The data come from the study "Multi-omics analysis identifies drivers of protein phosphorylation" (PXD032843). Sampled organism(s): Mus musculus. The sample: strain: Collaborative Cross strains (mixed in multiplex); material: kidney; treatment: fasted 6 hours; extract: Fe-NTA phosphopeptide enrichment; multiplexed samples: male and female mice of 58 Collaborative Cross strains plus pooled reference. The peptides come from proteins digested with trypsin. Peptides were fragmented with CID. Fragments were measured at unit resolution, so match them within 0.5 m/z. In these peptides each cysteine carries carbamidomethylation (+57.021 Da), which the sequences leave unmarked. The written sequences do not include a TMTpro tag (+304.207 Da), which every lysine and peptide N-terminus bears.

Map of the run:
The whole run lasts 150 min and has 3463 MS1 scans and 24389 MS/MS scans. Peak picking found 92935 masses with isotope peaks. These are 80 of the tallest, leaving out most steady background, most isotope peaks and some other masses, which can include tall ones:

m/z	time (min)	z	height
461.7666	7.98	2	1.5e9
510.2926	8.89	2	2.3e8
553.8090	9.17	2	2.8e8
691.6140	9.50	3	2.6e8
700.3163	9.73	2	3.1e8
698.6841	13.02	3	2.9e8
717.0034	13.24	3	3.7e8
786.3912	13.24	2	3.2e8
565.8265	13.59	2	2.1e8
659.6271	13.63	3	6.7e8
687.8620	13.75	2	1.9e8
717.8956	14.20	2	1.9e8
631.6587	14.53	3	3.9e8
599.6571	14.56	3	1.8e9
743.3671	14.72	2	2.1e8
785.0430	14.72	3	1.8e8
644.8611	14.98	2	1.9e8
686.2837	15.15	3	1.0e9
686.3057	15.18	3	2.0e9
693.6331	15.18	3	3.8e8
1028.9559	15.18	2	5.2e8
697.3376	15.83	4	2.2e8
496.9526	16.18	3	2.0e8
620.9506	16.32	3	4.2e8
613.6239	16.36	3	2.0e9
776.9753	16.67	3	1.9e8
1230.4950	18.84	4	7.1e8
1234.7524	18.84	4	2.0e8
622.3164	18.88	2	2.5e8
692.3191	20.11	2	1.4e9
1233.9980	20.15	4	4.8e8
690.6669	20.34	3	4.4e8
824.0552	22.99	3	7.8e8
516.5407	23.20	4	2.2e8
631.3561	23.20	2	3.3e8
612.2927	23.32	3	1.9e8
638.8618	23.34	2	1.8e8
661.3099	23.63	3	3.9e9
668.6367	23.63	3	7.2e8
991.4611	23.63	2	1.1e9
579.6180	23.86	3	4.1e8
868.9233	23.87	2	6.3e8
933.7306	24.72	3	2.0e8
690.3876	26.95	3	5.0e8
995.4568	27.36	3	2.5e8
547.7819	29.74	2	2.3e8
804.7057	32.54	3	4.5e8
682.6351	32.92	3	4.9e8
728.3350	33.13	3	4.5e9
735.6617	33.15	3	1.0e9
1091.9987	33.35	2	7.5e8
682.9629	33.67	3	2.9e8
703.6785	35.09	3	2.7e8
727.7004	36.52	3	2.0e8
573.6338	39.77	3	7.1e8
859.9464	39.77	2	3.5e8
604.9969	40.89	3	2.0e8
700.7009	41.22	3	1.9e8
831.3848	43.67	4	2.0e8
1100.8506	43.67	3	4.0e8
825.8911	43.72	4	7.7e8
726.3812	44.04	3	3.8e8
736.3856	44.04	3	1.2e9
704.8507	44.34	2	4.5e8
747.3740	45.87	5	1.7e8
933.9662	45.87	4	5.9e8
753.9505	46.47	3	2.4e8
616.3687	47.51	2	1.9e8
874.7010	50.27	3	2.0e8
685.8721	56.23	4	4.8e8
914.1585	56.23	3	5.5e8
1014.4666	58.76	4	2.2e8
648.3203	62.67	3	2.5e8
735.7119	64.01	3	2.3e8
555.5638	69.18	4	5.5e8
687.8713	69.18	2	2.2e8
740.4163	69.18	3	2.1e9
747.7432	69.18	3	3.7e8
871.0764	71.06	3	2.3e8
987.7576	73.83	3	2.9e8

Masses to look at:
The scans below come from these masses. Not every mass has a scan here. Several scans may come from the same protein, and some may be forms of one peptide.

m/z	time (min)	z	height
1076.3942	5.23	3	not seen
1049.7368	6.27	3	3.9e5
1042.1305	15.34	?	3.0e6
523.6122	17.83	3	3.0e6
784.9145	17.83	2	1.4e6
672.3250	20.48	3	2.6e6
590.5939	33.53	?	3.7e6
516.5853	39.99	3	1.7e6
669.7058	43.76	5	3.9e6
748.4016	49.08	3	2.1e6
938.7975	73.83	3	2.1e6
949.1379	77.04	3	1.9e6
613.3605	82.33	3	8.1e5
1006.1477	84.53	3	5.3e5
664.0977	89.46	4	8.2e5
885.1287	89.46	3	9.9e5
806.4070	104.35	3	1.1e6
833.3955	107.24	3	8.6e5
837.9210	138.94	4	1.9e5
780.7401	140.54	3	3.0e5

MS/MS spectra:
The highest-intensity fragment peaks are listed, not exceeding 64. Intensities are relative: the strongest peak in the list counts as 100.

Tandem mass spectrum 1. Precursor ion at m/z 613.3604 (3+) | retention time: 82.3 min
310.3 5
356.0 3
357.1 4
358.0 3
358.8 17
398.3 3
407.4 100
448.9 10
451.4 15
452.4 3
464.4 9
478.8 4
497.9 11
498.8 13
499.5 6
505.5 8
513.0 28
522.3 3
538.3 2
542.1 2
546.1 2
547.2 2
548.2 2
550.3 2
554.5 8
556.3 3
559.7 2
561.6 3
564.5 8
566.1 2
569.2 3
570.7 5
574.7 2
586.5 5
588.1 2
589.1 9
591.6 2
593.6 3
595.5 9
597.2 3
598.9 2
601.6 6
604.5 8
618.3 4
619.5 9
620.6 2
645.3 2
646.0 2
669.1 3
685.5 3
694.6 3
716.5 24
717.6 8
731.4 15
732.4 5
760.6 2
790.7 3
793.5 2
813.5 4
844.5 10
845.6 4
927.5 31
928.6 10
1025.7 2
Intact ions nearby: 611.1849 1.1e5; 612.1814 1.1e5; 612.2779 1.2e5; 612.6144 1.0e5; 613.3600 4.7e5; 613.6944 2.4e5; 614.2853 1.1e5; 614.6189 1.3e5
Call: LEAIIT(+79.97)PPPAK
ID confidence: 99%
Other contenders: none close
Source protein: Core histone macro-H2A.1 (Macroh2a1, Q9QZQ8)
Ion assignments:
407.4 y5 2+
927.5 b6-H3PO4
513.0 b7-H3PO4 2+
716.5 y4
358.8 y4 2+
451.4 y1
731.4 b4
497.9 y6 2+
928.6 b6-H3PO4 isotope
844.5 b5
448.9 y6-H3PO4 2+
464.4 b6-H3PO4 2+
619.5 y3
554.5 y7 2+
717.6 y4 isotope
732.4 b4 isotope
813.5 y5
845.6 b5 isotope
522.3 y2
452.4 y1 isotope
1025.7 b6
620.6 y3 isotope

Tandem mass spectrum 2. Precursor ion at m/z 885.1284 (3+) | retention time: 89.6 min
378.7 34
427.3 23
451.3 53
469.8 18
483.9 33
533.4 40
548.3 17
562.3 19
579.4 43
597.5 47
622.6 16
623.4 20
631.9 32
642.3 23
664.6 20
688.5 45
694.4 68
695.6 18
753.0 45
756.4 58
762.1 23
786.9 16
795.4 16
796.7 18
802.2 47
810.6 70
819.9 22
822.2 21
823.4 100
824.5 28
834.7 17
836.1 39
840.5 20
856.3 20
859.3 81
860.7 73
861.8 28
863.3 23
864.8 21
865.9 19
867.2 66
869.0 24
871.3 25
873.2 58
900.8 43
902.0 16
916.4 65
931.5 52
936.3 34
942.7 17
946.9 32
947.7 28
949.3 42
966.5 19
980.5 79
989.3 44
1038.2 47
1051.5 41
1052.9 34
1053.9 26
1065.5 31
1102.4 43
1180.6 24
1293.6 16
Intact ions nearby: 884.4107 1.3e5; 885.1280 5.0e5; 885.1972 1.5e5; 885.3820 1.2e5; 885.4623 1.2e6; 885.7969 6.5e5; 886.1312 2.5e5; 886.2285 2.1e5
Call: SLHNPIVQS(+79.97)LEDLEDQK
ID confidence: 99%
Other contenders: none close
Source protein: Kazrin (Kazn, Q69ZS8)
Ion assignments:
823.4 y4
859.3 b12 2+
980.5 b14 2+
810.6 b12-H3PO4 2+
694.4 y3
867.2 b13-H3PO4 2+
916.4 b13 2+
756.4 b4
451.3 y1
931.5 b14-H3PO4 2+
597.5 b8 2+
1038.2 b15 2+
802.2 b11 2+
688.5 b10-H3PO4 2+
753.0 b11-H3PO4 2+
989.3 b15-H3PO4 2+
900.8 y12 2+ or y13-H3PO4 2+
1102.4 b16 2+
579.4 y2
949.3 y13 2+
1051.5 y6
533.4 b7 2+
378.7 b4 2+
483.9 b6 2+
631.9 b9-H3PO4 2+
1065.5 b7
824.5 y4 isotope
1180.6 y7
427.3 b5 2+
642.3 b3
562.3 y2-NH3
966.5 b6
695.6 y3 isotope
1293.6 y8
795.4 y10 2+ or y11-H3PO4 2+

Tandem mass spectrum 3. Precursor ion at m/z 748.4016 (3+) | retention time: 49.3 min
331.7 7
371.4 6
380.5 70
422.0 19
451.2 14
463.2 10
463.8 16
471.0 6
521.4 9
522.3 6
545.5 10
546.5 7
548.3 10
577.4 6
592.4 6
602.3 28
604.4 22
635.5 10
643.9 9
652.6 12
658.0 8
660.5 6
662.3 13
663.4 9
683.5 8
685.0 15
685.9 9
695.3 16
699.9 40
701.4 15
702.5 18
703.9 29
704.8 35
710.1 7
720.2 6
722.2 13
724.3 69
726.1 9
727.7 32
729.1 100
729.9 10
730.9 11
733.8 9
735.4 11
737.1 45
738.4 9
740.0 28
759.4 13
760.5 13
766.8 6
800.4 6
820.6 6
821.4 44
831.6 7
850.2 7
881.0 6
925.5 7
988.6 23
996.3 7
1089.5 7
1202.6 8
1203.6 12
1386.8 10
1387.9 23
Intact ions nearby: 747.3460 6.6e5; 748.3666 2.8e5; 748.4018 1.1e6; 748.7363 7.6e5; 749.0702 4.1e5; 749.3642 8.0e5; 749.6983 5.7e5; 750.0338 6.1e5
Call: AAVGVTGNDITT(+79.97)PPNK
ID confidence: 95%
Other contenders: none close
Source protein: Microtubule-associated protein 4 (Map4, P27546)
Ion assignments:
380.5 y4 2+
821.4 y12 2+
602.3 b10 2+
702.5 b5
451.2 y1
662.3 y3
759.4 y4
722.2 y11-H3PO4 2+
652.6 b11 2+
548.3 y2-NH3
635.5 y8 2+
545.5 b9 2+
733.8 b12-H2O 2+
521.4 y6 2+
683.5 y9-H2O 2+
1202.6 b10
850.2 y14-H3PO4 2+
331.7 y3 2+
1089.5 b9
925.5 y15-H2O 2+
800.4 y13-H3PO4 2+
471.0 y5 2+

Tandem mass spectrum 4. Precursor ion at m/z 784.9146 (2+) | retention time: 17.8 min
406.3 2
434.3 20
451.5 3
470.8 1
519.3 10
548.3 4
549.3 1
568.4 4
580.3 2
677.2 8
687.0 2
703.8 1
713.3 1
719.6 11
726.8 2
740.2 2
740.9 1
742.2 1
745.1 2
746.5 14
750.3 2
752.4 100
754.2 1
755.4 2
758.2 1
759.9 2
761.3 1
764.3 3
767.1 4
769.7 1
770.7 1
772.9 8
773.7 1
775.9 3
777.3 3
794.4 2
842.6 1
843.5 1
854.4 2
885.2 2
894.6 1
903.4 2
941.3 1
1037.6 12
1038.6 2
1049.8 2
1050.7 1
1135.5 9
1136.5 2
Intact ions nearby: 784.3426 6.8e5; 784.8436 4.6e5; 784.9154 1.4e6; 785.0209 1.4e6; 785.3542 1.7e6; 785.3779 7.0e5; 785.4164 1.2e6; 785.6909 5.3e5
Call: EPPPS(+79.97)PEK
ID confidence: 95%
Other contenders: none close
Source protein: Microtubule-associated protein 4 (Map4, P27546) (or a close relative)
Ion assignments:
434.3 b1
746.5 y4-H3PO4
1037.6 y7-H3PO4
519.3 y7-H3PO4 2+
1135.5 y7
677.2 y3
568.4 y7 2+
451.5 y1
775.9 p-H2O 2+
794.4 b5-H3PO4
406.3 a1
1136.5 y7 isotope
843.5 y5-H3PO4

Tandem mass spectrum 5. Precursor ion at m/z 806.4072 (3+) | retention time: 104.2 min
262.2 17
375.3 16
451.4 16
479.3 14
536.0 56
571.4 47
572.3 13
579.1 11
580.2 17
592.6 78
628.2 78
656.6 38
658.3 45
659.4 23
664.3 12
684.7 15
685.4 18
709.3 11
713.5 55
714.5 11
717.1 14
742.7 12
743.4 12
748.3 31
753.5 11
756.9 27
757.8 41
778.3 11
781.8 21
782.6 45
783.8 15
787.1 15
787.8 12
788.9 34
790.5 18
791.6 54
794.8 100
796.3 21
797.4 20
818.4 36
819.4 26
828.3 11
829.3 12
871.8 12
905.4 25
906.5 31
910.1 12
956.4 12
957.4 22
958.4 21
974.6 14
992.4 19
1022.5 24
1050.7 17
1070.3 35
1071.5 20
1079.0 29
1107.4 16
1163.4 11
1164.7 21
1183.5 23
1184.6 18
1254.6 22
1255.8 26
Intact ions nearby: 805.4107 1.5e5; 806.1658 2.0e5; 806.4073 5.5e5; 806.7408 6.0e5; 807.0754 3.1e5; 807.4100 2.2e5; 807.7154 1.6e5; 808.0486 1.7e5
Call: SGS(+79.97)IVELLAGGGSSCSPVLSR
ID confidence: 55%
Other contenders: S(+79.97)GSIVELLAGGGSSCSPVLSR, probability 40%
Same sequence; the site is what is uncertain.
Source protein: Huntingtin (Htt, P42859)
Ion assignments for the leading candidate:
713.5 b12 2+
791.6 b14-H2O 2+
571.4 y5
658.3 y6
656.6 b10 2+
818.4 y7
1070.3 b7
756.9 b13 2+
905.4 y8
1183.5 b8
659.4 y6 isotope
1254.6 b9
957.4 b6
1071.5 b7 isotope
992.4 y9
1184.6 b8 isotope
262.2 y2
375.3 y3
684.7 b11 2+
572.3 y5 isotope
664.3 b12-H3PO4 2+
1163.4 y12
828.3 b5

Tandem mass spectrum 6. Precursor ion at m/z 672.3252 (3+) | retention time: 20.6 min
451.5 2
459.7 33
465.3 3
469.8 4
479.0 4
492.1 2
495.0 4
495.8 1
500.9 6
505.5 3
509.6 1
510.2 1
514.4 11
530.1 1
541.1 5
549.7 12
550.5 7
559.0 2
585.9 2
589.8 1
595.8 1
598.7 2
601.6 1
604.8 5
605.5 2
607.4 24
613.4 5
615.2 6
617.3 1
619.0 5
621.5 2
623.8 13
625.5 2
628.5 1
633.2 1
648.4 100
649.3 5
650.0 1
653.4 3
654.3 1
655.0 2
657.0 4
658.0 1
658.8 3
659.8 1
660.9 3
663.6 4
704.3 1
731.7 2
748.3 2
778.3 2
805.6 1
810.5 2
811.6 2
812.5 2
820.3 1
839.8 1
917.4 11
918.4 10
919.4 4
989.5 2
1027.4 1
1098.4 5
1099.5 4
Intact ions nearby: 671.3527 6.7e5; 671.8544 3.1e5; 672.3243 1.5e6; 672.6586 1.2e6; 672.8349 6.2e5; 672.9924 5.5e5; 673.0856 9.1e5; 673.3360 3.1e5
Call: NTTPT(+79.97)GAAPPAGMTSTR
ID confidence: 50%
Other contenders: NTT(+79.97)PTGAAPPAGMTSTR, probability 45%
Same sequence; the site is what is uncertain.
Source protein: Microtubule-associated protein 4 (Map4, P27546)
Ion assignments for the leading candidate:
459.7 y9 2+
917.4 y9
514.4 b7 2+
500.9 b8-H3PO4 2+
495.0 y10 2+
748.3 y15 2+

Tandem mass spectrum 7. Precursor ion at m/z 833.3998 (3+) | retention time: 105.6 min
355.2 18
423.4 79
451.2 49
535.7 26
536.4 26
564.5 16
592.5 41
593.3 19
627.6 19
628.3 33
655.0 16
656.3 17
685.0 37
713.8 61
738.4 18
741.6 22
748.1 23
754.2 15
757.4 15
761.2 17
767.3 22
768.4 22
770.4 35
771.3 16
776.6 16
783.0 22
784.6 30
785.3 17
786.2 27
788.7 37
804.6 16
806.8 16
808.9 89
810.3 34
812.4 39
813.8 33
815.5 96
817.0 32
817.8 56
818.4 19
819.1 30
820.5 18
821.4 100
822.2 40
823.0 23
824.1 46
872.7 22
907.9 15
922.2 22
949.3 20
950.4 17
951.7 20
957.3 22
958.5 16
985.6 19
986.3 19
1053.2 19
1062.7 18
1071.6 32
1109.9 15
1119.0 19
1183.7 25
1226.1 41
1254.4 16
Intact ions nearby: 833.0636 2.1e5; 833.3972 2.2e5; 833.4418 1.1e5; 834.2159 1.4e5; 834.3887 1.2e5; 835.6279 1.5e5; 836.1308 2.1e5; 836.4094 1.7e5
Call: SGS(+79.97)IVELLAGGGSSCS(+79.97)PVLSR picked at isotope +1
ID confidence: 20%
Other contenders: S(+79.97)GSIVELLAGGGSSCS(+79.97)PVLSR picked at isotope +1, probability 5%; SGS(+79.97)IVELLAGGGSS(+79.97)CSPVLSR picked at isotope +1, probability 5%
Same sequence; the site is what is uncertain.
Source protein: Huntingtin (Htt, P42859), if the peptide is right
Ion assignments for the leading candidate:
713.8 b12 2+
685.0 b11 2+
810.3 b5-H2O
1183.7 b8
748.1 b13-H2O 2+
957.3 b6
985.6 y8
1119.0 b19 2+
1053.2 b18-H2O 2+ or y20 2+
738.4 y6
656.3 b10 2+
958.5 b6 isotope

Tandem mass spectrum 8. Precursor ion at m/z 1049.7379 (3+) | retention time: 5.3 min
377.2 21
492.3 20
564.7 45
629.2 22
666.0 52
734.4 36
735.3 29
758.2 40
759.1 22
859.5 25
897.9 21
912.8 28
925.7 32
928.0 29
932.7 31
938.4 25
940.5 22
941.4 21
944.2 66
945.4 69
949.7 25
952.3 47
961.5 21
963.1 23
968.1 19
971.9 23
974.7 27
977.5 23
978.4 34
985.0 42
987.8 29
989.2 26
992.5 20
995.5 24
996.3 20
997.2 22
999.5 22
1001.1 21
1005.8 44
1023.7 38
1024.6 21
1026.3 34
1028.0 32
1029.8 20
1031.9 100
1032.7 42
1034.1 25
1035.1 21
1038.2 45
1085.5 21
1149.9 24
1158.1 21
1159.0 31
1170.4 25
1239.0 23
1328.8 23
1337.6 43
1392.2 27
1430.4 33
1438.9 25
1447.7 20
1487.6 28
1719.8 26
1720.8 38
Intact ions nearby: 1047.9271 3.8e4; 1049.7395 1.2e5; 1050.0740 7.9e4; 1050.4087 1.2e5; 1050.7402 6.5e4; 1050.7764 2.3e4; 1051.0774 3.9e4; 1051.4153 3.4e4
Call: VTNDSSSSSSSSSSDSDS(+79.97)DGEEHDSDR
ID confidence: 50%
Other contenders: VTNDSSSSSSSSSSDS(+79.97)DSDGEEHDSDR, probability 25%
Same sequence; the site is what is uncertain.
Source protein: NADH dehydrogenase (Ubiquinone) flavoprotein 3 (Ndufv3, Q91WP8), if the peptide is right
Ion assignments for the leading candidate:
944.2 y8
952.3 b17-H2O 2+
564.7 y10-H3PO4 2+
758.2 y6
734.4 b4
1430.4 b12
1028.0 y20-H3PO4 2+
859.5 y15 2+
995.5 b7
977.5 b7-H2O
1328.8 b23 2+
629.2 y5
759.1 y6 isotope
377.2 y3
961.5 b17 2+
492.3 y4

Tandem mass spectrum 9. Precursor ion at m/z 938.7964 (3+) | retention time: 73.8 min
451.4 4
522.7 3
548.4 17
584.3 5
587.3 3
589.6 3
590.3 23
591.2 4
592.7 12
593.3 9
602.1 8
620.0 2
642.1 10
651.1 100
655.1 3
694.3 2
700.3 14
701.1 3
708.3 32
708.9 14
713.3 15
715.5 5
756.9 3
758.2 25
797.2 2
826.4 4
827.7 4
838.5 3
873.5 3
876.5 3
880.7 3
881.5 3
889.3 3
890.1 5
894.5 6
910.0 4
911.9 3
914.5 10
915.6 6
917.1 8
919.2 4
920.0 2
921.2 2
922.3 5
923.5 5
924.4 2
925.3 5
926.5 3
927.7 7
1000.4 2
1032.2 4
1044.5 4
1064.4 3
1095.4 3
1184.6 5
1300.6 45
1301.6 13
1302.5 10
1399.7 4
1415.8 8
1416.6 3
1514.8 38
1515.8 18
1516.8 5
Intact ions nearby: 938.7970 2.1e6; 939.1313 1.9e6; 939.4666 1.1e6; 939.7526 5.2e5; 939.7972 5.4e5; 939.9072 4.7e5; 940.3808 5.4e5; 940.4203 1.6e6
Call: DVAPPMEEEIVPGNDTTS(+79.97)PK
ID confidence: 95%
Other contenders: none close
Source protein: Microtubule-associated protein 4 (Map4, P27546)
Ion assignments:
651.1 y9 2+ or y10-H3PO4 2+
1300.6 y9
1514.8 b11
708.3 b10 2+
758.2 b11 2+
590.3 b3
1515.8 b11 isotope
548.4 y2
700.3 y10 2+
1301.6 y9 isotope
1415.8 b10
715.5 y3
591.2 b3 isotope
1044.5 b7
1399.7 y10
451.4 y1
1416.6 b10 isotope
756.9 y11 2+

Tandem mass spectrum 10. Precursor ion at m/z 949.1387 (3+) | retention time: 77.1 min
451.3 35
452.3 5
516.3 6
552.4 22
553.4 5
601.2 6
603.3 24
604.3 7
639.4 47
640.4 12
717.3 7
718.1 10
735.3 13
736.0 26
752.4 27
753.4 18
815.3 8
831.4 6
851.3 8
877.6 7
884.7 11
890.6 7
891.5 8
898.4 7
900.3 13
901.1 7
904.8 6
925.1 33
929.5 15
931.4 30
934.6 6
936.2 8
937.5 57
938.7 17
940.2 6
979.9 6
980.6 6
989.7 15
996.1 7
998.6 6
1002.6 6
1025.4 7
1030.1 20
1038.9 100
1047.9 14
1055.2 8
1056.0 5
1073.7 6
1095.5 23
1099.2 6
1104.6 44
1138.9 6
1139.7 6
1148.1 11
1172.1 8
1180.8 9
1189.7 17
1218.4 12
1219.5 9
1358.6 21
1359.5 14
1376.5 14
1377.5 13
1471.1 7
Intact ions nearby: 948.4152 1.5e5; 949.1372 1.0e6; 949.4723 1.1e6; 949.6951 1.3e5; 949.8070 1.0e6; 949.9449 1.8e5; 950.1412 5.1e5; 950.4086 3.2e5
Call: AAS(+79.97)ADSTTEGTPTDGFTVLSTK
ID confidence: 55%
Other contenders: AASADS(+79.97)TTEGTPTDGFTVLSTK, probability 25%; AASADST(+79.97)TEGTPTDGFTVLSTK, probability 5%
Same sequence; the site is what is uncertain.
Source protein: Core histone macro-H2A.1 (Macroh2a1, Q9QZQ8)
Ion assignments for the leading candidate:
639.4 y3
451.3 y1
752.4 y4
552.4 y2
1358.6 b11-H2O
929.5 y15 2+
1376.5 b11
1047.9 b18 2+
1359.5 b11-H2O isotope
1377.5 b11 isotope
735.3 y11 2+ or y4-NH3
1218.4 b9
640.4 y3 isotope
1219.5 b9 isotope
1055.2 b19-H3PO4 2+
890.6 b7-H3PO4
898.4 b16-H3PO4 2+
934.6 y6-H2O
516.3 b3-H3PO4
979.9 y16 2+
553.4 y2 isotope
452.3 y1 isotope

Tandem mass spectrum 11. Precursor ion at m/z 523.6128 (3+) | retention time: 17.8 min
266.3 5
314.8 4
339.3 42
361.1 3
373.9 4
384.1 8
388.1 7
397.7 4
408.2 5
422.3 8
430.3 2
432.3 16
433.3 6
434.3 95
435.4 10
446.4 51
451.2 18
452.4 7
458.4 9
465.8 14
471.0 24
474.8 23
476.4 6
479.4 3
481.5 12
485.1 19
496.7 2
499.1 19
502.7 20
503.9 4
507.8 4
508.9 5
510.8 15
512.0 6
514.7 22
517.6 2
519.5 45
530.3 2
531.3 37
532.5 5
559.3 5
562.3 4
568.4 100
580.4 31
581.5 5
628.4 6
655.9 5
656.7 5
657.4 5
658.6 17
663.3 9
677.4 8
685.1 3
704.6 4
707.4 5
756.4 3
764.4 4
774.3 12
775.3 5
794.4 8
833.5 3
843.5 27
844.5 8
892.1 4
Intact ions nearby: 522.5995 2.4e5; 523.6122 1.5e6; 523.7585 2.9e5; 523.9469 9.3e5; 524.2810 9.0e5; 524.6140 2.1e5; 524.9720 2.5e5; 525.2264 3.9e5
The same neutral mass as scan 4, in a different charge state and at about the same time. Shared peaks include scan 4's b1, y1, y3 and y7 2+.
Call: EPPPS(+79.97)PEK
ID confidence: 95%
Other contenders: none close
Source protein: Microtubule-associated protein 4 (Map4, P27546) (or a close relative)
Ion assignments:
568.4 y7 2+
434.3 b1
446.4 b6-H3PO4 2+
519.5 y7-H3PO4 2+ or y6 2+
339.3 y3 2+
531.3 b2
580.4 y2
843.5 y5-H3PO4
451.2 y1
510.8 b7-H3PO4 2+ or y6-H2O 2+
435.4 b1 isotope
844.5 y5-H3PO4 isotope
794.4 b5-H3PO4
677.4 y3
422.3 y5-H3PO4 2+
452.4 y1 isotope
628.4 b3
581.5 y2 isotope
707.4 b4-H2O
397.7 b5-H3PO4 2+
562.3 y2-H2O

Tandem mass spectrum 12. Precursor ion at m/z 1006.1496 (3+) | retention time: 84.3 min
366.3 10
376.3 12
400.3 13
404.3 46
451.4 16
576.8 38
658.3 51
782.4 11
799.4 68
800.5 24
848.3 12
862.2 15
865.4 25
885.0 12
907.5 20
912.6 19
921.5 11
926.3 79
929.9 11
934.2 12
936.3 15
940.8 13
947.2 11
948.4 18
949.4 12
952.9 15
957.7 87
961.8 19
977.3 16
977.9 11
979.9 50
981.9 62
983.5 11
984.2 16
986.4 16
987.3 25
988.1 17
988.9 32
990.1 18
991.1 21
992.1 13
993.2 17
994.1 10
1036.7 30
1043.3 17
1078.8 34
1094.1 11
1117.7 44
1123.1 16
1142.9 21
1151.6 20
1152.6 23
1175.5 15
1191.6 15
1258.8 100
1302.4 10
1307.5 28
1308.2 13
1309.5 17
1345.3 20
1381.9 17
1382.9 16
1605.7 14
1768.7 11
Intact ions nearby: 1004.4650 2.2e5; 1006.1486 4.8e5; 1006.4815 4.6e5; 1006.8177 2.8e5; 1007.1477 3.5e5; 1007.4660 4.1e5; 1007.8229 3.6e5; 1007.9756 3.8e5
Call: VPS(+79.97)YDSFDYEDYPAALPNHK
ID confidence: 50%
Other contenders: VPSYDS(+79.97)FDYEDYPAALPNHK, probability 25%
Same sequence; the site is what is uncertain.
Source protein: Protein C-ets-1 (Ets1, P27577), if the peptide is right
Ion assignments for the leading candidate:
1258.8 y18 2+
799.4 y4
981.9 b13 2+
658.3 y9 2+
404.3 b1
576.8 y8 2+
1307.5 y19 2+
800.5 y4 isotope
1152.6 a7
1151.6 y8
912.6 y5
451.4 y1
1175.5 y17 2+
400.3 y4 2+
376.3 a1
848.3 b5-H3PO4
782.4 y4-NH3
983.5 y6

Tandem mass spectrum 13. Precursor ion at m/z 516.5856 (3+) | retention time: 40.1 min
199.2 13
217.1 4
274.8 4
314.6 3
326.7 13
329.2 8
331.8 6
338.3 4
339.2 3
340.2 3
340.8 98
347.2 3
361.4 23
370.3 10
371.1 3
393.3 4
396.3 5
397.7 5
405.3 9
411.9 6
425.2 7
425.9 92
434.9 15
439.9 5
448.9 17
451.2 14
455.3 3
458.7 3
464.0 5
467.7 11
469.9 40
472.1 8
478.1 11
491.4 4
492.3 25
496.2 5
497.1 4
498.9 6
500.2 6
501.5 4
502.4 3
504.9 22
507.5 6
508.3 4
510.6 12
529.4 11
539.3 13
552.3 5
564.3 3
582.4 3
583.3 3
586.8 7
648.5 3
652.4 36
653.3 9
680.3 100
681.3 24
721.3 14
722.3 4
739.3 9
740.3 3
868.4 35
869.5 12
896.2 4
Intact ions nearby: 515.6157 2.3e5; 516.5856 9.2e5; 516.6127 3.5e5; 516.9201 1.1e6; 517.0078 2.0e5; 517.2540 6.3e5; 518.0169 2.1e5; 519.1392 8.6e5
Call: SFLSEPSS(+79.97)PGR
ID confidence: 98%
Other contenders: none close
Source protein: Protein virilizer homolog (Virma, A2AIV2)
Ion assignments:
680.3 y6
340.8 y6 2+
425.9 b5-H2O 2+
652.4 b3
868.4 b5
681.3 y6 isotope
448.9 y8 2+
434.9 b5 2+
721.3 b4-H2O
326.7 b3 2+
539.3 b2
869.5 b5 isotope
510.6 p-H2O 3+
478.1 y4-H2O
370.3 b4 2+
739.3 b4
405.3 y7 2+
653.3 b3 isotope
329.2 y3
496.2 y4
722.3 b4-H2O isotope
740.3 b4 isotope
583.3 y5

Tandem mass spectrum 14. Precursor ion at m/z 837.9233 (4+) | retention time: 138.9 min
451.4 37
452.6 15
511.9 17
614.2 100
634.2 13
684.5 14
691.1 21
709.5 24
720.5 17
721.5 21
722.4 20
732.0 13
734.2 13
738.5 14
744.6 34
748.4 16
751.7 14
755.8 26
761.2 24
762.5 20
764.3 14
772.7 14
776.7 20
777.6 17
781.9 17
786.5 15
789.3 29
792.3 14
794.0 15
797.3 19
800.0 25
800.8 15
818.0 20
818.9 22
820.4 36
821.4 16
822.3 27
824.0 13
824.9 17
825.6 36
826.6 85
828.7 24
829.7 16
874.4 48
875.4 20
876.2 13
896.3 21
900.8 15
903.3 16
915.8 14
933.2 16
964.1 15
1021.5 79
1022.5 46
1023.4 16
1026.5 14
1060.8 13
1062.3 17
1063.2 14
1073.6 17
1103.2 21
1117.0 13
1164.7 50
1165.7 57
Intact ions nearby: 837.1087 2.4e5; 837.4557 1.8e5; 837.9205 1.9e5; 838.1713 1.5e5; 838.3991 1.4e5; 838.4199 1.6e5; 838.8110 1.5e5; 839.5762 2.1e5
Call: VDLELFPSPDMECADVPLLT(+79.97)PSSK
ID confidence: 80%
Other contenders: none close
Source protein: Protein C-ets-1 (Ets1, P27577), if the peptide is right
Ion assignments:
1021.5 b6
1164.7 y18 2+
874.4 b5
1022.5 b6 isotope
451.4 y1
761.2 b4
875.4 b5 isotope
903.3 y5
900.8 y13 2+

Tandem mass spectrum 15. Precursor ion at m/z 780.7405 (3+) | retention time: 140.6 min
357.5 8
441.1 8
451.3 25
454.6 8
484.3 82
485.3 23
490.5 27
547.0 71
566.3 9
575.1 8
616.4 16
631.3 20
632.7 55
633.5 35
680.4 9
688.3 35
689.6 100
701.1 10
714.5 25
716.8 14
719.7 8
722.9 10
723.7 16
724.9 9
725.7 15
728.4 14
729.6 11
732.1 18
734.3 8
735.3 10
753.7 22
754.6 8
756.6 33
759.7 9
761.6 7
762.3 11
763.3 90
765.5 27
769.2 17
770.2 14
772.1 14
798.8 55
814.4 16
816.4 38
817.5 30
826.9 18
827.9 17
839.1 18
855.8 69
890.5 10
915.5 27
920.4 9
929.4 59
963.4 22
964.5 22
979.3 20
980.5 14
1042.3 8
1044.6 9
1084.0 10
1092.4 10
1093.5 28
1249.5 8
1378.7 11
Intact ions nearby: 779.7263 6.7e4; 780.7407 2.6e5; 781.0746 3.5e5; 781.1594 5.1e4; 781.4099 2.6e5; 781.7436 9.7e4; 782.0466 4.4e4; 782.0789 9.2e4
Call: GGNT(+79.97)PPALGDLFAGGFPVLR
ID confidence: 99%
Other contenders: none close
Source protein: WAS/WASL-interacting protein family member 3 (Wipf3, P0C7L0)
Ion assignments:
689.6 b11 2+
763.3 b12 2+
484.3 y4
855.8 b15 2+
929.4 b16 2+
632.7 b10 2+
798.8 b13 2+
816.4 y8
688.3 y6
765.5 y15 2+
485.3 y4 isotope
963.4 y9
979.3 b7
631.3 y5
826.9 b14 2+
814.4 y16 2+
716.8 y14 2+
1092.4 b8
1084.0 b19 2+
680.4 b11-H2O 2+
454.6 b6 2+
575.1 b9 2+

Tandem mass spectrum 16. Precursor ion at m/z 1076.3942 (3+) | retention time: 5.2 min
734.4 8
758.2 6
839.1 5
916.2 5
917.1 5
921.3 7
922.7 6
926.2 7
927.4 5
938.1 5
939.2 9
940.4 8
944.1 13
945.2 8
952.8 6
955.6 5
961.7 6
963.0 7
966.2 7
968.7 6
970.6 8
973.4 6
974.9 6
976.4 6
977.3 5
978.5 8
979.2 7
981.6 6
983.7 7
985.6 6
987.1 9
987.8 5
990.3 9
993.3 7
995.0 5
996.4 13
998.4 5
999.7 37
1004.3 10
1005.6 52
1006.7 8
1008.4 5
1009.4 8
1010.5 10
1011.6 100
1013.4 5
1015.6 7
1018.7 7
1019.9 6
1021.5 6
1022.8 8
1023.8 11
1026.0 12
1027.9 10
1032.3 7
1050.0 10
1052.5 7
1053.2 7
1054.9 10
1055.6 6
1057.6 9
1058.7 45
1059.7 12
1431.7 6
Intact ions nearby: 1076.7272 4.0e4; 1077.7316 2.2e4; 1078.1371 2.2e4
Call: no peptide assigned

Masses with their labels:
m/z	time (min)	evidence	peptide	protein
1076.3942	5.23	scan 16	unknown	-
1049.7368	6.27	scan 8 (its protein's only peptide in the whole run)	VTNDSSSSSSSSSSDSDS(+79.97)DGEEHDSDR (only a guess)	Ndufv3, if the peptide is right (rests on one peptide)
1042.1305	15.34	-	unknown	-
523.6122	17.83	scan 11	EPPPS(+79.97)PEK	Map4 (or a close relative)
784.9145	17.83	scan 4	EPPPS(+79.97)PEK	Map4 (or a close relative)
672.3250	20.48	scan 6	NTTPT(+79.97)GAAPPAGMTSTR (site uncertain)	Map4
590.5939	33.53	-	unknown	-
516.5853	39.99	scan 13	SFLSEPSS(+79.97)PGR	Virma
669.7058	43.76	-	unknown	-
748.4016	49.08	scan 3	AAVGVTGNDITT(+79.97)PPNK	Map4
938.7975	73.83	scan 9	DVAPPMEEEIVPGNDTTS(+79.97)PK	Map4
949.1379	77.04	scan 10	AAS(+79.97)ADSTTEGTPTDGFTVLSTK (site uncertain)	Macroh2a1
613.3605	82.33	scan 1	LEAIIT(+79.97)PPPAK	Macroh2a1
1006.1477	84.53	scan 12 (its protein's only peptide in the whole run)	VPS(+79.97)YDSFDYEDYPAALPNHK (uncertain)	Ets1, if the peptide is right (rests on one peptide)
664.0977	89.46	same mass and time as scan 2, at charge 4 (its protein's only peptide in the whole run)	SLHNPIVQS(+79.97)LEDLEDQK	Kazn (rests on one peptide)
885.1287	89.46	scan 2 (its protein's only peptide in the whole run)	SLHNPIVQS(+79.97)LEDLEDQK	Kazn (rests on one peptide)
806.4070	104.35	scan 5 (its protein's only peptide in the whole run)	SGS(+79.97)IVELLAGGGSSCSPVLSR (site uncertain)	Htt (rests on one peptide)
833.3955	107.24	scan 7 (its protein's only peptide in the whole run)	SGS(+79.97)IVELLAGGGSSCS(+79.97)PVLSR picked at isotope +1 (only a guess)	Htt, if the peptide is right (rests on one peptide)
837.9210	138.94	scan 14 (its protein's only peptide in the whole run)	VDLELFPSPDMECADVPLLT(+79.97)PSSK (uncertain)	Ets1, if the peptide is right (rests on one peptide)
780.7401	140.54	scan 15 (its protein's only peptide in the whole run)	GGNT(+79.97)PPALGDLFAGGFPVLR	Wipf3 (rests on one peptide)

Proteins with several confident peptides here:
- Scans 1 and 10: 2 peptides of Core histone macro-H2A.1 (Macroh2a1, Q9QZQ8). These scans cover residues 124-134 and 168-189 of its 369 residues.
- Scans 3, 4, 6, 9 and 11: 4 peptides of Microtubule-associated protein 4 (Map4, P27546). These scans cover residues 328-347, 647-670 and 845-861 of its 1125 residues. 1 of the peptides could also come from a close relative.